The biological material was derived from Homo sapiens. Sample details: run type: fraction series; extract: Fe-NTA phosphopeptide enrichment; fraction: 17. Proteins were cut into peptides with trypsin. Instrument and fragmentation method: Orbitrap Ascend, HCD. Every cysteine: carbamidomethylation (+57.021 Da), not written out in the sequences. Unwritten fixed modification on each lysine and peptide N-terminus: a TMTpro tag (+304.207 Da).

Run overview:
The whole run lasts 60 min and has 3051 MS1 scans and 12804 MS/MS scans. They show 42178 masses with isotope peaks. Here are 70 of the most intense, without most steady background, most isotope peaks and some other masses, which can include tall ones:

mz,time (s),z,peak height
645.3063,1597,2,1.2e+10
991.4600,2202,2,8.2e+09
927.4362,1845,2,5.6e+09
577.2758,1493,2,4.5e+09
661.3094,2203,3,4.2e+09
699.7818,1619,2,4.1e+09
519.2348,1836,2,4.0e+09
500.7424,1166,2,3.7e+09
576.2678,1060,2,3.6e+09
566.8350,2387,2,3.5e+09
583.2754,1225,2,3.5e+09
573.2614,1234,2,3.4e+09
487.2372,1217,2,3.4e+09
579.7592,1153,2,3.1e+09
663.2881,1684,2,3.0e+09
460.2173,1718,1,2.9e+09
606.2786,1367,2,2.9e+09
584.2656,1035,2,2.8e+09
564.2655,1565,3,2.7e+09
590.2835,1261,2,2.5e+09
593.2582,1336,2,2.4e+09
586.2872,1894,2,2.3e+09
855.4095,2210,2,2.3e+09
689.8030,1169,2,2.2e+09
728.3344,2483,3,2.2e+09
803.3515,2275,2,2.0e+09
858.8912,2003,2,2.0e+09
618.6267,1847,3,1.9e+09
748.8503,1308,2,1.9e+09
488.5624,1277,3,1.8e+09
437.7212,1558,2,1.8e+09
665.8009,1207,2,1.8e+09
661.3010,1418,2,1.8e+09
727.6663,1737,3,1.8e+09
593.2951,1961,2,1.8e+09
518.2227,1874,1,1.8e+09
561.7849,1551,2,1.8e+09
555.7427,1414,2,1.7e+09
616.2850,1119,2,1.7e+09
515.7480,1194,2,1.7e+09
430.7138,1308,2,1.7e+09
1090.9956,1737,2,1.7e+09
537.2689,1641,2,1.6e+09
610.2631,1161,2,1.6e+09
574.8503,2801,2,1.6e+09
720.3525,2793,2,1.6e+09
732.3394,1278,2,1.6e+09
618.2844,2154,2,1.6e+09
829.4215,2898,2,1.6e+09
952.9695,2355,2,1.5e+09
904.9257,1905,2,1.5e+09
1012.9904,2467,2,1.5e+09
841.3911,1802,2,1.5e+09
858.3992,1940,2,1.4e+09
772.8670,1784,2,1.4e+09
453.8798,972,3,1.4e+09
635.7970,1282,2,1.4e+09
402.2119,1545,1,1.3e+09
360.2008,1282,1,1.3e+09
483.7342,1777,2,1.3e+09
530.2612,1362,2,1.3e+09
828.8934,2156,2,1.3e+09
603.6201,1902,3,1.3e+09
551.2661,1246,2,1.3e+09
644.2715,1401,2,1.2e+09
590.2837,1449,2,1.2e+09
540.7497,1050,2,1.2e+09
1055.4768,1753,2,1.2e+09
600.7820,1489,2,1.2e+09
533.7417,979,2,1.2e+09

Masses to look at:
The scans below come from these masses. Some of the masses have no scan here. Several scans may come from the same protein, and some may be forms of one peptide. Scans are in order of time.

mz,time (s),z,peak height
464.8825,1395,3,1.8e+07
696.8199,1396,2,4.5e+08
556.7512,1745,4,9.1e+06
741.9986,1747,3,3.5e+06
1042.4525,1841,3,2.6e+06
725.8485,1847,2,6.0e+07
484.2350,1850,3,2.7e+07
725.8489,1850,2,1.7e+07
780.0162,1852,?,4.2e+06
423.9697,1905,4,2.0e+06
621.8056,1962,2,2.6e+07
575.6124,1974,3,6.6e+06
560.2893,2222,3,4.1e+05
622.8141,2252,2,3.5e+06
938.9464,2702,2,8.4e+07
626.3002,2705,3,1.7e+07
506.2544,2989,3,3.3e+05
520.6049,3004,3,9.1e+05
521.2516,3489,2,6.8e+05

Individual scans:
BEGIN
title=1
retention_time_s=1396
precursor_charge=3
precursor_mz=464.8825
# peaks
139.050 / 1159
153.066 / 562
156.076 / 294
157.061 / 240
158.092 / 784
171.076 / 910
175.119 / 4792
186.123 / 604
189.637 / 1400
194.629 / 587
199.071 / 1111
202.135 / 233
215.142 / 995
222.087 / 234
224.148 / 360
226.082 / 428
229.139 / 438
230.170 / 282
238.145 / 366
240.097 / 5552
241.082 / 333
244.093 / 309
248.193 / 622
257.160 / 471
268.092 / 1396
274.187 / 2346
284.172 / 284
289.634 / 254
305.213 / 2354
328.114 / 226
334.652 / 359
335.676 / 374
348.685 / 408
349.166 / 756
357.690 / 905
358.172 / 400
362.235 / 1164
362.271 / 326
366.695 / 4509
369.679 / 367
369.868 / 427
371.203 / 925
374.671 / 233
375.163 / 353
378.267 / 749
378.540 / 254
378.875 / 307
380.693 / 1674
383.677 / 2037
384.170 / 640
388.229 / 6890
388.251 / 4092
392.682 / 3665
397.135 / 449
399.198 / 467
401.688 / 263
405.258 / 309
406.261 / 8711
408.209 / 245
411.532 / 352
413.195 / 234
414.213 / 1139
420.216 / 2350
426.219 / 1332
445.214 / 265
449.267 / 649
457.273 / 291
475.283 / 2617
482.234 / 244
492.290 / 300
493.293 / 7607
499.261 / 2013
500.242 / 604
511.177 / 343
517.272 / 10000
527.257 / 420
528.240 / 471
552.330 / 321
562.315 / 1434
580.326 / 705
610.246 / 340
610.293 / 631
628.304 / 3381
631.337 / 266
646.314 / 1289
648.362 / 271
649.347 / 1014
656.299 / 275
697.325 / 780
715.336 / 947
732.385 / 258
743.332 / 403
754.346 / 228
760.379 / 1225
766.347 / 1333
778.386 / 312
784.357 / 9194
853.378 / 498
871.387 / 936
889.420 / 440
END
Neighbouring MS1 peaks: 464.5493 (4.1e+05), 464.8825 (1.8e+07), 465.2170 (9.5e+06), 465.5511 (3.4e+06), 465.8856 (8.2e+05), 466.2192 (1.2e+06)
Interpretation: TSSS(+79.97)EENVR, 98%
Protein: Metabotropic glycine receptor (GPR158, Q5T848)
Peak identities: 158.092 [y1-NH3]; 175.119 [y1]; 226.082 [internal EN-H2O]; 244.093 [internal EN]; 257.160 [y2-NH3]; 274.187 [y2]; 305.213 [whole tag]; 358.172 [y6-H3PO4^2]; 371.203 [y3-NH3]; 378.267 [a1]; 388.229 [y3]; 401.688 [y7-H3PO4^2]; 406.261 [b1]; 475.283 [b2-H2O]; 493.293 [b2]; 499.261 [y4-H2O]; 500.242 [y4-NH3]; 517.272 [y4]; 552.330 [a3]; 562.315 [b3-H2O]; 580.326 [b3]; 628.304 [y5-H2O]; 646.314 [y5]; 649.347 [b4-H3PO4]; 715.336 [y6-H3PO4]; 778.386 [b5-H3PO4]

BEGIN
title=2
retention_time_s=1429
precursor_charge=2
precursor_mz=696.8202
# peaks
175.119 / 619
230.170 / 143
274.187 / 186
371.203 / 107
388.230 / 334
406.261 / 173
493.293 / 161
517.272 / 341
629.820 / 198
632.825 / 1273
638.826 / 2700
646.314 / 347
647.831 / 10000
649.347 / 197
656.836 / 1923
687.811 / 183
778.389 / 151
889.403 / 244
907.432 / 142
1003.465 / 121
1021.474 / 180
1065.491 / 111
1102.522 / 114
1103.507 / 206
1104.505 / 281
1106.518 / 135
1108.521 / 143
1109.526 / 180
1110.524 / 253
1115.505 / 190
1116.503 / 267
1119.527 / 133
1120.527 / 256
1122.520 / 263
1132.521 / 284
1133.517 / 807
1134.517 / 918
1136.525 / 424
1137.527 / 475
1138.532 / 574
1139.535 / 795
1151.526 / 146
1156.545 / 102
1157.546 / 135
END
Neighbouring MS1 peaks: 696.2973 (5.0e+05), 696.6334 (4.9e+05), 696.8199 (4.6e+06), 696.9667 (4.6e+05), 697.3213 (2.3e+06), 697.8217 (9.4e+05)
Same neutral mass as scan 1, at another charge. A modification may sit on another residue here, which would move the fragments between the two sites. Recurring here: scan 1's b1, b2, y1, y2, y3, y4 and y5.
Interpretation: TSS(+79.97)SEENVR, 50%; TSSS(+79.97)EENVR, 45%
Protein: Metabotropic glycine receptor (GPR158, Q5T848)
Peak identities under the best match: 175.119 [y1]; 274.187 [y2]; 371.203 [y3-NH3]; 388.230 [y3]; 406.261 [b1]; 493.293 [b2]; 517.272 [y4]; 646.314 [y5]; 647.831 [precursor-H3PO4^2]; 649.347 [b4-H3PO4]; 687.811 [precursor-H2O^2]; 778.389 [b5-H3PO4]; 889.403 [y8-H3PO4]; 907.432 [b6-H3PO4]; 1021.474 [b7-H3PO4]

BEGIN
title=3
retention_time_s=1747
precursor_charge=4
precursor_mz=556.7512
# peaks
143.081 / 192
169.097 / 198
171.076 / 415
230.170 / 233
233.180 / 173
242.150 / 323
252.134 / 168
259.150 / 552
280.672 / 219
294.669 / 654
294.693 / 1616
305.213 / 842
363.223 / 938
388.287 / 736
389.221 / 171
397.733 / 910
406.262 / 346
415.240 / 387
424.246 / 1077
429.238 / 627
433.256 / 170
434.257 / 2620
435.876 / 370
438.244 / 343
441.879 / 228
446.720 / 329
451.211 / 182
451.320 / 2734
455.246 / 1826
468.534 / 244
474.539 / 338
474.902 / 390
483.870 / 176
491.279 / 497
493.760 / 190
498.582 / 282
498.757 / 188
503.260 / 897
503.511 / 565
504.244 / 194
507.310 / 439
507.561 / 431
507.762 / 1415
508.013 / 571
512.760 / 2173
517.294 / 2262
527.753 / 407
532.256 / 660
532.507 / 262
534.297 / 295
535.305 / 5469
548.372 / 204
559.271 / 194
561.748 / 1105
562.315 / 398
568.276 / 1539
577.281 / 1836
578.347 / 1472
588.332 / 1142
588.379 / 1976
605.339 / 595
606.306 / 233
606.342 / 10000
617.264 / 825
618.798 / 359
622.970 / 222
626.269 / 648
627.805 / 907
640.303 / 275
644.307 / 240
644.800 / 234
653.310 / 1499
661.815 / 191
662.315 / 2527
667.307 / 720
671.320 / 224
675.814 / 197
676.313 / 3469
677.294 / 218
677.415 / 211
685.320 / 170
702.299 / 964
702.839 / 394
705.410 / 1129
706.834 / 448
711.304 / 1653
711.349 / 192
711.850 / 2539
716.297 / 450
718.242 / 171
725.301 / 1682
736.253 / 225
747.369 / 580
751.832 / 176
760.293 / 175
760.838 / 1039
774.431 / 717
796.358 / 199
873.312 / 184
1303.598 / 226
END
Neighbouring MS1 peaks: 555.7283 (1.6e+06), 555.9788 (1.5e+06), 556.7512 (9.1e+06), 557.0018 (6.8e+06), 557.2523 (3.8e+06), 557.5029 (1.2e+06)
Interpretation: ETAVS(+79.97)TEDDS(+79.97)HHK, 95%
Protein: SPARC-like protein 1 (SPARCL1, Q14515)
Peak identities: 294.693 [y2^2]; 305.213 [whole tag]; 363.223 [y3^2]; 397.733 [y4-H3PO4^2]; 406.262 [a1]; 434.257 [b1]; 446.720 [y4^2]; 451.320 [y1]; 455.246 [y5-H3PO4^2]; 507.310 [a2]; 512.760 [y6-H3PO4^2]; 517.294 [b2-H2O]; 532.256 [precursor-H3PO4^4]; 532.507 [precursor-H3PO4^4 13C]; 535.305 [b2]; 561.748 [y6^2]; 577.281 [y7-H3PO4^2]; 578.347 [a3]; 588.332 [b3-H2O]; 588.379 [y2]; 606.342 [b3]; 617.264 [y7-H2O^2]; 626.269 [y7^2]; 627.805 [y8-H3PO4^2]; 677.415 [a4]; 705.410 [b4]; 711.304 [y9-H3PO4^2]; 760.293 [y9^2]; 760.838 [y10-H3PO4^2]; 774.431 [b5-H3PO4]; 796.358 [y11-H3PO4^2]

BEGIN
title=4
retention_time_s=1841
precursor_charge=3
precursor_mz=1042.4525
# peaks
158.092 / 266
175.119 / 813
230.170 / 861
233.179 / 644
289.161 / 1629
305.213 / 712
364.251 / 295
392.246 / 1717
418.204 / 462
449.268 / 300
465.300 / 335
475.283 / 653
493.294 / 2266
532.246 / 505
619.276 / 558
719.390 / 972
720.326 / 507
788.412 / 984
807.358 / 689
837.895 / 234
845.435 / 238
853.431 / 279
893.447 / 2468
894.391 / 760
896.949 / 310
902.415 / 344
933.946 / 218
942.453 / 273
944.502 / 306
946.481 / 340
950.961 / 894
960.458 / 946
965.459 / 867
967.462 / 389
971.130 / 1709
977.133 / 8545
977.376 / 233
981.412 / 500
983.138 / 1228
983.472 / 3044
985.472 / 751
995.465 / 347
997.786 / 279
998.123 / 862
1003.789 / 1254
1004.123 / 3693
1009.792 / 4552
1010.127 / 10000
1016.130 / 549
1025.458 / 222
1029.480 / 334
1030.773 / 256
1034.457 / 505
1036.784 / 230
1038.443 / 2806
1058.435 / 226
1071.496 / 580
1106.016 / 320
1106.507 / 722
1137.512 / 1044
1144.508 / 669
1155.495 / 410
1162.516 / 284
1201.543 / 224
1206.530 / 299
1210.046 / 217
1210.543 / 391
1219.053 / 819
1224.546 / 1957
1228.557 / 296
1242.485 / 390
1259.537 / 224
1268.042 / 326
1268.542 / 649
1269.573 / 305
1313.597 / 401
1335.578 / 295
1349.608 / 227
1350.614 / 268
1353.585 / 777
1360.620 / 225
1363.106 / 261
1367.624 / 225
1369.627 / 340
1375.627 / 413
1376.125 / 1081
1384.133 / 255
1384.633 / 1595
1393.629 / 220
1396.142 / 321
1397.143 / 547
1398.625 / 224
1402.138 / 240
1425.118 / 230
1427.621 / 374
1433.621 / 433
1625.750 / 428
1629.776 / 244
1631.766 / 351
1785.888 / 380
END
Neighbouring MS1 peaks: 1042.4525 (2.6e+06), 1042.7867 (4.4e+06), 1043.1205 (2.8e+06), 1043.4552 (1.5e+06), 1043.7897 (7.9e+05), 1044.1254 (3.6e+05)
Interpretation: STPES(+79.97)GDS(+79.97)DKESVGSSSTSNEGGR, 99%
Protein: OTU domain-containing protein 7B (OTUD7B, Q6GQQ9)
Peak identities: 158.092 [y1-NH3]; 175.119 [y1]; 289.161 [y3]; 305.213 [whole tag]; 364.251 [a1]; 392.246 [b1]; 418.204 [y4]; 465.300 [a2]; 475.283 [b2-H2O]; 493.294 [b2]; 532.246 [y5]; 619.276 [y6]; 719.390 [b4]; 720.326 [y7]; 788.412 [b5-H3PO4]; 807.358 [y8]; 837.895 [b10-H3PO4^2]; 845.435 [b6-H3PO4]; 893.447 [y15^2]; 894.391 [y9]; 902.415 [b11-H3PO4^2]; 942.453 [y16-NH3^2]; 950.961 [y16^2]; 960.458 [b7-H3PO4]; 985.472 [y17-H3PO4^2]; 995.465 [b13-H3PO4^2]; 1009.792 [precursor-H3PO4^3]; 1010.127 [precursor-H3PO4^3 13C]; 1025.458 [y17-H2O^2]; 1034.457 [y17^2]; 1036.784 [precursor-NH3^3]; 1038.443 [y11]; 1058.435 [b7]; 1071.496 [y19-H3PO4^2]; 1137.512 [y12]; 1206.530 [y13-H2O]; 1224.546 [y13]; 1242.485 [b9-H3PO4]; 1268.042 [y22-H3PO4^2]; 1268.542 [y22-H3PO4^2 13C]; 1335.578 [y14-H2O]; 1353.585 [y14]; 1398.625 [b22-H3PO4^2]; 1785.888 [y15]

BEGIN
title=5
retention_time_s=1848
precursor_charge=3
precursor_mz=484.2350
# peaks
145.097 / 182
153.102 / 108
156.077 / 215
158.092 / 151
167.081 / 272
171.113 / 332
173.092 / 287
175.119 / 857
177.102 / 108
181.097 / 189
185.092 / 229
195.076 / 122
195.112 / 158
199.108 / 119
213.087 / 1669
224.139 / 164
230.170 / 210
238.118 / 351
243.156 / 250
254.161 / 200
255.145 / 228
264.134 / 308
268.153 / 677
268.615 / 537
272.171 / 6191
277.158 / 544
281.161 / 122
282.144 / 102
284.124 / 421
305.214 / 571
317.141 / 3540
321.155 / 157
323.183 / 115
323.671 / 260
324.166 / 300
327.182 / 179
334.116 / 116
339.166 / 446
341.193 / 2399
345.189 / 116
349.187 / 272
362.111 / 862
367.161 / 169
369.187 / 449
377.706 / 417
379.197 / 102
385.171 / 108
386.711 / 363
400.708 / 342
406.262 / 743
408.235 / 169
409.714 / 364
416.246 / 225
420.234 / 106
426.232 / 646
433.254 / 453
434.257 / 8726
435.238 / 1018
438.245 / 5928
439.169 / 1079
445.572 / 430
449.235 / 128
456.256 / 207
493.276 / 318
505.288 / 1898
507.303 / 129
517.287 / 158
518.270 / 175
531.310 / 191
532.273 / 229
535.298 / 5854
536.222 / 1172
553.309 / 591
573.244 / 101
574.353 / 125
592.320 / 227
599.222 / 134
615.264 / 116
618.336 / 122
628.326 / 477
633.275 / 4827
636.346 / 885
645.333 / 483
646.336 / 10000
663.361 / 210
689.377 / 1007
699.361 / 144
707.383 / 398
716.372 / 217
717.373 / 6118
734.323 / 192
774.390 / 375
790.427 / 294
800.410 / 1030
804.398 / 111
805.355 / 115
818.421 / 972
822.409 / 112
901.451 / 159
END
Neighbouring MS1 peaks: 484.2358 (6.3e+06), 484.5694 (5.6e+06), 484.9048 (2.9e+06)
Interpretation: EPDATPPS(+79.97)PR, 99%
Protein: DNA excision repair protein ERCC-5 (ERCC5, P28715)
Peak identities: 145.097 [internal AT-CO]; 158.092 [y1-NH3]; 171.113 [internal TP-CO]; 173.092 [internal AT]; 175.119 [y1]; 181.097 [internal TP-H2O]; 185.092 [internal PD-CO]; 195.112 [internal PP]; 199.108 [internal TP]; 213.087 [internal PD]; 254.161 [y2-H2O]; 255.145 [y2-NH3]; 268.153 [y5-H3PO4^2]; 268.615 [y4^2]; 272.171 [y2]; 284.124 [internal PDA]; 305.214 [whole tag]; 317.141 [y5^2]; 341.193 [y3-H3PO4]; 362.111 [internal PPS(+79.97)]; 385.171 [internal PDAT]; 406.262 [a1]; 434.257 [b1]; 438.245 [y4-H3PO4]; 439.169 [y3]; 531.310 [b2]; 535.298 [y5-H3PO4]; 536.222 [y4]; 615.264 [y5-H2O]; 618.336 [a3]; 628.326 [b3-H2O]; 633.275 [y5]; 636.346 [y6-H3PO4]; 646.336 [b3]; 689.377 [a4]; 699.361 [b4-H2O]; 707.383 [y7-H3PO4]; 717.373 [b4]; 734.323 [y6]; 790.427 [a5]; 800.410 [b5-H2O]; 805.355 [y7]; 818.421 [b5]; 822.409 [y8-H3PO4]

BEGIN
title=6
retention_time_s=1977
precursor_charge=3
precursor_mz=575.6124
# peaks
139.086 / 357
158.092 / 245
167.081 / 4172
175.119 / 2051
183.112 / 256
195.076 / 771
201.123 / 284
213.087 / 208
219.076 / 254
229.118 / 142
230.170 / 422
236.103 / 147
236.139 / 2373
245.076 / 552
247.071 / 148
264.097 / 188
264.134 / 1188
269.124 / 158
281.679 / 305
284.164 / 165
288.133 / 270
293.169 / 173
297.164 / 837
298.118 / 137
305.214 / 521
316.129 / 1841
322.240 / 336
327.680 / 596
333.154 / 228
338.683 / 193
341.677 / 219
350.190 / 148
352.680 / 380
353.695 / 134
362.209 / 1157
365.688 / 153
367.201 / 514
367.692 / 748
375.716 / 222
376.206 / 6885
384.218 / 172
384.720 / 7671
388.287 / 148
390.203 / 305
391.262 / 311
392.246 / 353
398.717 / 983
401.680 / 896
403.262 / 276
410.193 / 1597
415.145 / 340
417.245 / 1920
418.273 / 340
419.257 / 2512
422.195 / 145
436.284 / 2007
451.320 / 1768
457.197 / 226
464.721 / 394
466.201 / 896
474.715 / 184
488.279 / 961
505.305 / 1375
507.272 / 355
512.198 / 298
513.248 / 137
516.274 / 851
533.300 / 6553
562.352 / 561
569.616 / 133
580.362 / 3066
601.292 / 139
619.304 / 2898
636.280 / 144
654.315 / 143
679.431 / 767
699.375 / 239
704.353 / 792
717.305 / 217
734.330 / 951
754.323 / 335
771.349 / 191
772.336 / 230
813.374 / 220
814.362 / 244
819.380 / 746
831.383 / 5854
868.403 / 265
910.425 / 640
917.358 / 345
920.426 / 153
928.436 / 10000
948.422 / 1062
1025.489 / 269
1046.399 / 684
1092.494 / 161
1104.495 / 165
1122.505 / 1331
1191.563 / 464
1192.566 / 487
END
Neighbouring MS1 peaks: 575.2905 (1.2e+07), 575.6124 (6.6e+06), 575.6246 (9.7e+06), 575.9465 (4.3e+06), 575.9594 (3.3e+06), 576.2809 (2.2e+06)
Interpretation: SDS(+79.97)QDEVEK, 90%
Protein: Mitochondrial fission regulator 1 (MTFR1, Q15390)
Peak identities: 281.679 [y2-H2O^2]; 305.214 [whole tag]; 392.246 [b1]; 451.320 [y1]; 507.272 [b2]; 562.352 [y2-H2O]; 580.362 [y2]; 679.431 [y3]; 704.353 [b4-H3PO4]; 819.380 [b5-H3PO4]; 917.358 [b5]; 948.422 [b6-H3PO4]; 1046.399 [b6]

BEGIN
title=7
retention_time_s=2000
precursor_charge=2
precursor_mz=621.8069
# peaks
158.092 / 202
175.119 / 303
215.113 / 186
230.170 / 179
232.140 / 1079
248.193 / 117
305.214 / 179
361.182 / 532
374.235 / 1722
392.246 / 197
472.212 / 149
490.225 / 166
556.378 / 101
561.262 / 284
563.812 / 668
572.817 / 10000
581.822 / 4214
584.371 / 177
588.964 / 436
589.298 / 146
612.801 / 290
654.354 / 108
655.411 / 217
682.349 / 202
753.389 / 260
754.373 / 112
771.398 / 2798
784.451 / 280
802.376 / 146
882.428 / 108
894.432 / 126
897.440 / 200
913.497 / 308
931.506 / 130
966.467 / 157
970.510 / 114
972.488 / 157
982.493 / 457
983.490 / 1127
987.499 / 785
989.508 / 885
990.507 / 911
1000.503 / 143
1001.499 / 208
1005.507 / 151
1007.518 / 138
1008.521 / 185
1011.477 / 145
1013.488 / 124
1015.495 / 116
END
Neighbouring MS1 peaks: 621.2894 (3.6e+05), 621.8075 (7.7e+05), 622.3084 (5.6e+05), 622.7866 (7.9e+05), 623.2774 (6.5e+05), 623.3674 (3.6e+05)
Interpretation: S(+79.97)PLAEEGR, 99%
Protein: La-related protein 6 (LARP6, Q9BRS8)
Peak identities: 158.092 [y1-NH3]; 175.119 [y1]; 215.113 [y2-NH3]; 232.140 [y2]; 305.214 [whole tag]; 361.182 [y3]; 472.212 [b1]; 490.225 [y4]; 561.262 [y5]; 572.817 [precursor-H3PO4^2]; 584.371 [b3-H3PO4]; 612.801 [precursor-H2O^2]; 654.354 [a3]; 655.411 [b4-H3PO4]; 682.349 [b3]; 753.389 [b4]; 754.373 [y7-NH3]; 771.398 [y7]; 784.451 [b5-H3PO4]; 882.428 [b5]; 913.497 [b6-H3PO4]; 970.510 [b7-H3PO4]; 1011.477 [b6]

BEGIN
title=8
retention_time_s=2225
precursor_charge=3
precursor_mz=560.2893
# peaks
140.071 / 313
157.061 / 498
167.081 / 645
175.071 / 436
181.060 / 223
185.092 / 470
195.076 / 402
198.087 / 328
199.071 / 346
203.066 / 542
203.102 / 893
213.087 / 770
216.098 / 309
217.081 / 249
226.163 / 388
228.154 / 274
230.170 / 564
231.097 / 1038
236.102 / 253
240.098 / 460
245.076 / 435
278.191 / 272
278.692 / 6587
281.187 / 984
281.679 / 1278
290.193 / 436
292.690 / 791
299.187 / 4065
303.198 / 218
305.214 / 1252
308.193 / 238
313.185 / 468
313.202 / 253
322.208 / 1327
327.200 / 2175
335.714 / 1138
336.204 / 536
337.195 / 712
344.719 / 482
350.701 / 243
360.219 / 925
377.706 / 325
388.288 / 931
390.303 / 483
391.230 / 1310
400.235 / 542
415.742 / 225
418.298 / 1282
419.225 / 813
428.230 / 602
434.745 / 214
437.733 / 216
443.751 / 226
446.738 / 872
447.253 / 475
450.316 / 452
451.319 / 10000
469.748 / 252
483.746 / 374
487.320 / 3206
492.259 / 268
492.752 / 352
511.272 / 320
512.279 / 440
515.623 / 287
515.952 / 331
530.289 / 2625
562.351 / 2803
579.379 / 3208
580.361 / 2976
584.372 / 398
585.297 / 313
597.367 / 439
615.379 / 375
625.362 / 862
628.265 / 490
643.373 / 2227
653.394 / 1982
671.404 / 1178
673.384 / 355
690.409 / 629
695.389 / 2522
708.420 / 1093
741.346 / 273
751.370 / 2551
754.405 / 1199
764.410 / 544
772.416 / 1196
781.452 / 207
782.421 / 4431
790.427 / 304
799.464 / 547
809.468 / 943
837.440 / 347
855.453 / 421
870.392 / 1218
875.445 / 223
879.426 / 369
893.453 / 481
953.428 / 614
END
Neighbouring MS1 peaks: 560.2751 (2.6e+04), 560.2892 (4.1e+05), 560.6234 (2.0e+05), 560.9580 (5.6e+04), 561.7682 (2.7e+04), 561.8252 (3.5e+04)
Interpretation: IS(+79.97)PSQSDEK, 99%
Protein: Zinc finger protein 521 (ZNF521, Q96K83)
Peak identities: 226.163 [y1^2]; 281.679 [y2-H2O^2]; 305.214 [whole tag]; 390.303 [a1]; 418.298 [b1]; 446.738 [y5-H2O^2]; 451.319 [y1]; 487.320 [b2-H3PO4]; 562.351 [y2-H2O]; 580.361 [y2]; 584.372 [b3-H3PO4]; 585.297 [b2]; 671.404 [b4-H3PO4]; 695.389 [y3]; 751.370 [b4-H2O]; 764.410 [y4-H2O]; 782.421 [y4]; 799.464 [b5-H3PO4]; 879.426 [b5-H2O]; 893.453 [y5-NH3]

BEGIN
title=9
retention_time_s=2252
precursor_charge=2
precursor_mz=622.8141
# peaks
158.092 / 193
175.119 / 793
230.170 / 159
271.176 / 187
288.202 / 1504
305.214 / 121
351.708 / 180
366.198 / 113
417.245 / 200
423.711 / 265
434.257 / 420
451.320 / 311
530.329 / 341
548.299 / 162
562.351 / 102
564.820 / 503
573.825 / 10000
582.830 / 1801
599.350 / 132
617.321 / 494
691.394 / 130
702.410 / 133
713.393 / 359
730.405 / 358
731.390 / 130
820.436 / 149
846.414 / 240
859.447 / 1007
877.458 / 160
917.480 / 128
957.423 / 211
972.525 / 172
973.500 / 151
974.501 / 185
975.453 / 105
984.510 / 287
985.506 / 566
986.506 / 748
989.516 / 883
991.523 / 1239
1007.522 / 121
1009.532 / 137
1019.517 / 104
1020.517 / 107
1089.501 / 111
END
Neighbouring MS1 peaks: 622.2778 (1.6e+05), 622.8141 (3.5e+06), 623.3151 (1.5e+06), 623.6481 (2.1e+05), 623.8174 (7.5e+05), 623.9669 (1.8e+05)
Interpretation: ENS(+79.97)IELR, 99%
Protein: Meiosis-specific nuclear structural protein 1 (MNS1, Q8NEH6)
Peak identities: 158.092 [y1-NH3]; 175.119 [y1]; 271.176 [y2-NH3]; 288.202 [y2]; 305.214 [whole tag]; 417.245 [y3]; 434.257 [b1]; 530.329 [y4]; 548.299 [b2]; 573.825 [precursor-H3PO4^2]; 599.350 [y5-H3PO4]; 617.321 [b3-H3PO4]; 713.393 [y6-H3PO4]; 730.405 [b4-H3PO4]; 859.447 [b5-H3PO4]; 957.423 [b5]; 972.525 [b6-H3PO4]

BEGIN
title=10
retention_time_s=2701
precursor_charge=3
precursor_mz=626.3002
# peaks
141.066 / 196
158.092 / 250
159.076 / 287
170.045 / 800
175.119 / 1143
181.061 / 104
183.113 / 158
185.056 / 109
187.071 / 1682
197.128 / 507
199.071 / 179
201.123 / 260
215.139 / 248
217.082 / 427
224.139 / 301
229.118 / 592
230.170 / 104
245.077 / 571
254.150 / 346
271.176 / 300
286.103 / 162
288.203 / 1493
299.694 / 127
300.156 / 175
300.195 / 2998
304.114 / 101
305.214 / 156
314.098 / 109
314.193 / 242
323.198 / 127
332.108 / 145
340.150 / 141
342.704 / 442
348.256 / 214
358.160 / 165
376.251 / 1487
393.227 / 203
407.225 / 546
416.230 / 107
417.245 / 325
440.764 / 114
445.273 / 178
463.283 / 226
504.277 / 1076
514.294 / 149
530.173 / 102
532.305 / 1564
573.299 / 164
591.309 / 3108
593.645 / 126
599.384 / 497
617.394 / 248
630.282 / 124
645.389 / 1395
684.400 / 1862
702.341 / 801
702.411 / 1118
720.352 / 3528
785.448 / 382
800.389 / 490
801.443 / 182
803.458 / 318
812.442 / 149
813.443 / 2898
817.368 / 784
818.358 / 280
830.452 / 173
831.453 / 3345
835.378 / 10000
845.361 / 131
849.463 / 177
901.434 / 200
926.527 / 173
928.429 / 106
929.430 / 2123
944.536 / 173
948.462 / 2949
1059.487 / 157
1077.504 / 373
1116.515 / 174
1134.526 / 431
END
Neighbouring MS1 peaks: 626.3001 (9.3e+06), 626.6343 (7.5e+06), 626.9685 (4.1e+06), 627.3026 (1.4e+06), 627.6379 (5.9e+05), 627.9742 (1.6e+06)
Interpretation: ASS(+79.97)LGEIDESSELR, 95%
Protein: Serine/threonine-protein kinase N2 (PKN2, Q16513)
Peak identities: 158.092 [y1-NH3]; 159.076 [internal GE-CO]; 175.119 [y1]; 187.071 [internal GE]; 199.071 [internal ES-H2O]; 201.123 [internal ID-CO]; 217.082 [internal ES]; 229.118 [internal ID]; 245.077 [internal DE]; 271.176 [y2-NH3]; 286.103 [internal ESS-H2O]; 288.203 [y2]; 300.156 [internal LGE]; 304.114 [internal ESS]; 305.214 [whole tag]; 314.098 [internal DES-H2O]; 332.108 [internal DES]; 340.150 [internal EID-H2O]; 348.256 [a1]; 358.160 [internal EID]; 376.251 [b1]; 417.245 [y3]; 445.273 [b2-H2O]; 463.283 [b2]; 504.277 [y4]; 532.305 [b3-H3PO4]; 573.299 [y5-H2O]; 591.309 [y5]; 593.645 [precursor-H3PO4^3]; 630.282 [b3]; 645.389 [b4-H3PO4]; 702.341 [y6-H2O]; 702.411 [b5-H3PO4]; 720.352 [y6]; 800.389 [b5]; 817.368 [y7-H2O]; 818.358 [y7-NH3]; 831.453 [b6-H3PO4]; 835.378 [y7]; 901.434 [a6]; 929.430 [b6]; 944.536 [b7-H3PO4]; 948.462 [y8]; 1059.487 [y9-H2O]; 1077.504 [y9]; 1116.515 [y10-H2O]; 1134.526 [y10]

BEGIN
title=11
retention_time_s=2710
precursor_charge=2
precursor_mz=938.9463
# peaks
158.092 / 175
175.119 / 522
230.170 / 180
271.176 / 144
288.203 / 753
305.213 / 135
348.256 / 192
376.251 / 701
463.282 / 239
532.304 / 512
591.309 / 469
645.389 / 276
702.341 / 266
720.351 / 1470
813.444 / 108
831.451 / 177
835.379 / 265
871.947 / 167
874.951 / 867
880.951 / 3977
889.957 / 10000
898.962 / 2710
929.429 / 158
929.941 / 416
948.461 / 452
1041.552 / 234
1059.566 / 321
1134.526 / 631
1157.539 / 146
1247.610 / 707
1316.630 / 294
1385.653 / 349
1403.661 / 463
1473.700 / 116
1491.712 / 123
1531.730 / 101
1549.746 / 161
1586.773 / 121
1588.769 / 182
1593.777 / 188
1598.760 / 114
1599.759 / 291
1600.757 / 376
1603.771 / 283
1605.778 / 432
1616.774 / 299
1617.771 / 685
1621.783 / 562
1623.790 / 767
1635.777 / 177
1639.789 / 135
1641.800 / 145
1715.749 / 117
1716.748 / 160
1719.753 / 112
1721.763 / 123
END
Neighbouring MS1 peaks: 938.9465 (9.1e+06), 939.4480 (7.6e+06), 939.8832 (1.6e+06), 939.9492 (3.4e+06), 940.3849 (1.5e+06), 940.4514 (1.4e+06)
Same neutral mass as scan 10, in a different charge state and at about the same time. Recurring here: scan 10's b6, y1, y2, y5, y6, y7, y8 and y10.
Interpretation: ASS(+79.97)LGEIDESSELR, 99%
Protein: Serine/threonine-protein kinase N2 (PKN2, Q16513)
Peak identities: 158.092 [y1-NH3]; 175.119 [y1]; 271.176 [y2-NH3]; 288.203 [y2]; 305.213 [whole tag]; 348.256 [a1]; 376.251 [b1]; 463.282 [b2]; 532.304 [b3-H3PO4]; 591.309 [y5]; 645.389 [b4-H3PO4]; 702.341 [y6-H2O]; 720.351 [y6]; 831.451 [b6-H3PO4]; 835.379 [y7]; 889.957 [precursor-H3PO4^2]; 929.429 [b6]; 929.941 [precursor-H2O^2]; 948.461 [y8]; 1059.566 [b8-H3PO4]; 1134.526 [y10]; 1157.539 [b8]; 1247.610 [y11]; 1316.630 [y12-H3PO4]; 1403.661 [y13-H3PO4]; 1491.712 [b12-H3PO4]

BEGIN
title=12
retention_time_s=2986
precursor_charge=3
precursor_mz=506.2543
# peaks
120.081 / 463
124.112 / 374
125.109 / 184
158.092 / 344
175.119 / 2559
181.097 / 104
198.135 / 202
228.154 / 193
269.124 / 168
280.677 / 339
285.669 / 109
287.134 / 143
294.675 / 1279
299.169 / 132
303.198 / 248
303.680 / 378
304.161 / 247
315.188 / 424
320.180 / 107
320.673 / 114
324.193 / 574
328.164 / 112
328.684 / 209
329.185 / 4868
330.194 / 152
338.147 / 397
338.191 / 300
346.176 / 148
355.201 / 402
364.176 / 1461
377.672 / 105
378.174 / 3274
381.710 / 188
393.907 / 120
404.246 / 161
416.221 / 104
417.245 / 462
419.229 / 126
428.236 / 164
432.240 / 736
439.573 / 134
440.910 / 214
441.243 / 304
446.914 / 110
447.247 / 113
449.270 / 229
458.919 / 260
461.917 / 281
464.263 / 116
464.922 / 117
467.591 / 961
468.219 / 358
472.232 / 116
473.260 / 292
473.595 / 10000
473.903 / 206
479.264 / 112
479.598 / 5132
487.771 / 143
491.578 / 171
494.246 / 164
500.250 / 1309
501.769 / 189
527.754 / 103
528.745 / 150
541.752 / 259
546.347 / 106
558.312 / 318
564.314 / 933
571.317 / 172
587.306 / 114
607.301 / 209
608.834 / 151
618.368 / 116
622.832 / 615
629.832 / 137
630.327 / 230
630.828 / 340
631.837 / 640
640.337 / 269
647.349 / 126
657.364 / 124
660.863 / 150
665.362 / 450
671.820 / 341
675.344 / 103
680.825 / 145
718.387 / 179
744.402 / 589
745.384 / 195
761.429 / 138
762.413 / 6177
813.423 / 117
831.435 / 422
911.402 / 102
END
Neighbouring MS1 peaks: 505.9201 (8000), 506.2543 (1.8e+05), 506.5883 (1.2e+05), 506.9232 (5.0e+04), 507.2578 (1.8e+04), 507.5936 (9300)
Interpretation: unassigned

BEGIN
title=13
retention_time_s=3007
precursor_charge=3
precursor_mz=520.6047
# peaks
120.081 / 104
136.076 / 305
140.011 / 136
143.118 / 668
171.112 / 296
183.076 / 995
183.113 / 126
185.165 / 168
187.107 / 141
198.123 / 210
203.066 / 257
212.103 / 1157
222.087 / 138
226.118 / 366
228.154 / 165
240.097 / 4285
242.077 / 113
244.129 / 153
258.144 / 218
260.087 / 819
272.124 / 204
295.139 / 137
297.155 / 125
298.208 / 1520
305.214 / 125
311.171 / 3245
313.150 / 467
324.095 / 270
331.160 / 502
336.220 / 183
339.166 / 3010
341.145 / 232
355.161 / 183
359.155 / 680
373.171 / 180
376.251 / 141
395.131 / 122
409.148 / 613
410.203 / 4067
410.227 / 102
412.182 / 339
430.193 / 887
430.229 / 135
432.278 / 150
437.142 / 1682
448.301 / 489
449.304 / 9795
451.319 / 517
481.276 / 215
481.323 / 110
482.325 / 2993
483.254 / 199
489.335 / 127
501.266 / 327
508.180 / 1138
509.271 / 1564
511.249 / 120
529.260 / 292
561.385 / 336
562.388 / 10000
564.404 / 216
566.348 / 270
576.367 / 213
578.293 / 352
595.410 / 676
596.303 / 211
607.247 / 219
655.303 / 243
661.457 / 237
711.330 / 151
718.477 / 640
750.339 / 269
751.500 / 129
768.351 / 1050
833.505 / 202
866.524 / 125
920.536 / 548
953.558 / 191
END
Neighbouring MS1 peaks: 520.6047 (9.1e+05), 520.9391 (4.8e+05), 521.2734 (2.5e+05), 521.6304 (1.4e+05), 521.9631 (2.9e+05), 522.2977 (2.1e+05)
Interpretation: no confident match

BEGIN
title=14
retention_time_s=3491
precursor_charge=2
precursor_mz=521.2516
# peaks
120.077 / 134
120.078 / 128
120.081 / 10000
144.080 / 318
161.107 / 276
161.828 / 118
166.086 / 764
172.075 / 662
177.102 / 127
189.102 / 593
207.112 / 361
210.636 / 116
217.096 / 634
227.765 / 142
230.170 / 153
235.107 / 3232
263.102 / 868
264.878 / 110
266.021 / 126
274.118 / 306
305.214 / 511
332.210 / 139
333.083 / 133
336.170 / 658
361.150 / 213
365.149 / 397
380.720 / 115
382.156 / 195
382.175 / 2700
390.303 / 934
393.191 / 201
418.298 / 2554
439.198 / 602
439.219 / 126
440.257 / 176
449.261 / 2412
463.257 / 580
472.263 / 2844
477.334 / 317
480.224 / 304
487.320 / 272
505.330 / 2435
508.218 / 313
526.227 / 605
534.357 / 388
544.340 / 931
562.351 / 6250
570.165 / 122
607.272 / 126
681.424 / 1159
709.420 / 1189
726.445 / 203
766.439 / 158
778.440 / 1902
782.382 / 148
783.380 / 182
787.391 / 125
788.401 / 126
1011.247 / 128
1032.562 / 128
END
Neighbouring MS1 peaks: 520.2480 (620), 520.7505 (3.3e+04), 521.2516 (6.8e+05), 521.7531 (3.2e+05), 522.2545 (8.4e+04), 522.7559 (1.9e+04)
Interpretation: no confident match

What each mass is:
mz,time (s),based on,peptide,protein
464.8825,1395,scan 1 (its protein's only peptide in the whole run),TSSS(+79.97)EENVR,GPR158 (rests on one peptide)
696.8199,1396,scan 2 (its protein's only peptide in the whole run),TSS(+79.97)SEENVR (site uncertain),GPR158 (rests on one peptide)
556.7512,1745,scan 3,ETAVS(+79.97)TEDDS(+79.97)HHK,SPARCL1
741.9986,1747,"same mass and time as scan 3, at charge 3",ETAVS(+79.97)TEDDS(+79.97)HHK,SPARCL1
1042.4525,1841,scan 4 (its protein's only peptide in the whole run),STPES(+79.97)GDS(+79.97)DKESVGSSSTSNEGGR,OTUD7B (rests on one peptide)
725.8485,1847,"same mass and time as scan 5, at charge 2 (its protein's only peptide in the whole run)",EPDATPPS(+79.97)PR,ERCC5 (rests on one peptide)
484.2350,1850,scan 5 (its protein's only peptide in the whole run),EPDATPPS(+79.97)PR,ERCC5 (rests on one peptide)
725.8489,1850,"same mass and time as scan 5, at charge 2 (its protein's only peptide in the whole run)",EPDATPPS(+79.97)PR,ERCC5 (rests on one peptide)
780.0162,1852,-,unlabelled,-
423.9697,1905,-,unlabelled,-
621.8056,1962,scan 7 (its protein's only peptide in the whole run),S(+79.97)PLAEEGR,LARP6 (rests on one peptide)
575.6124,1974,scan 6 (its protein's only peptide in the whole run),SDS(+79.97)QDEVEK,MTFR1 (rests on one peptide)
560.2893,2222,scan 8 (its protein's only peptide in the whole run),IS(+79.97)PSQSDEK,ZNF521 (rests on one peptide)
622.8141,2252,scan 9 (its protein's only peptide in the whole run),ENS(+79.97)IELR,MNS1 (rests on one peptide)
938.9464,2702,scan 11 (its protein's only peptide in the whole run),ASS(+79.97)LGEIDESSELR,PKN2 (rests on one peptide)
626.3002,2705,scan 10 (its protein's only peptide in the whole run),ASS(+79.97)LGEIDESSELR,PKN2 (rests on one peptide)
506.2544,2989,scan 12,unlabelled,-
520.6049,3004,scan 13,unlabelled,-
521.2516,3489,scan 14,unlabelled,-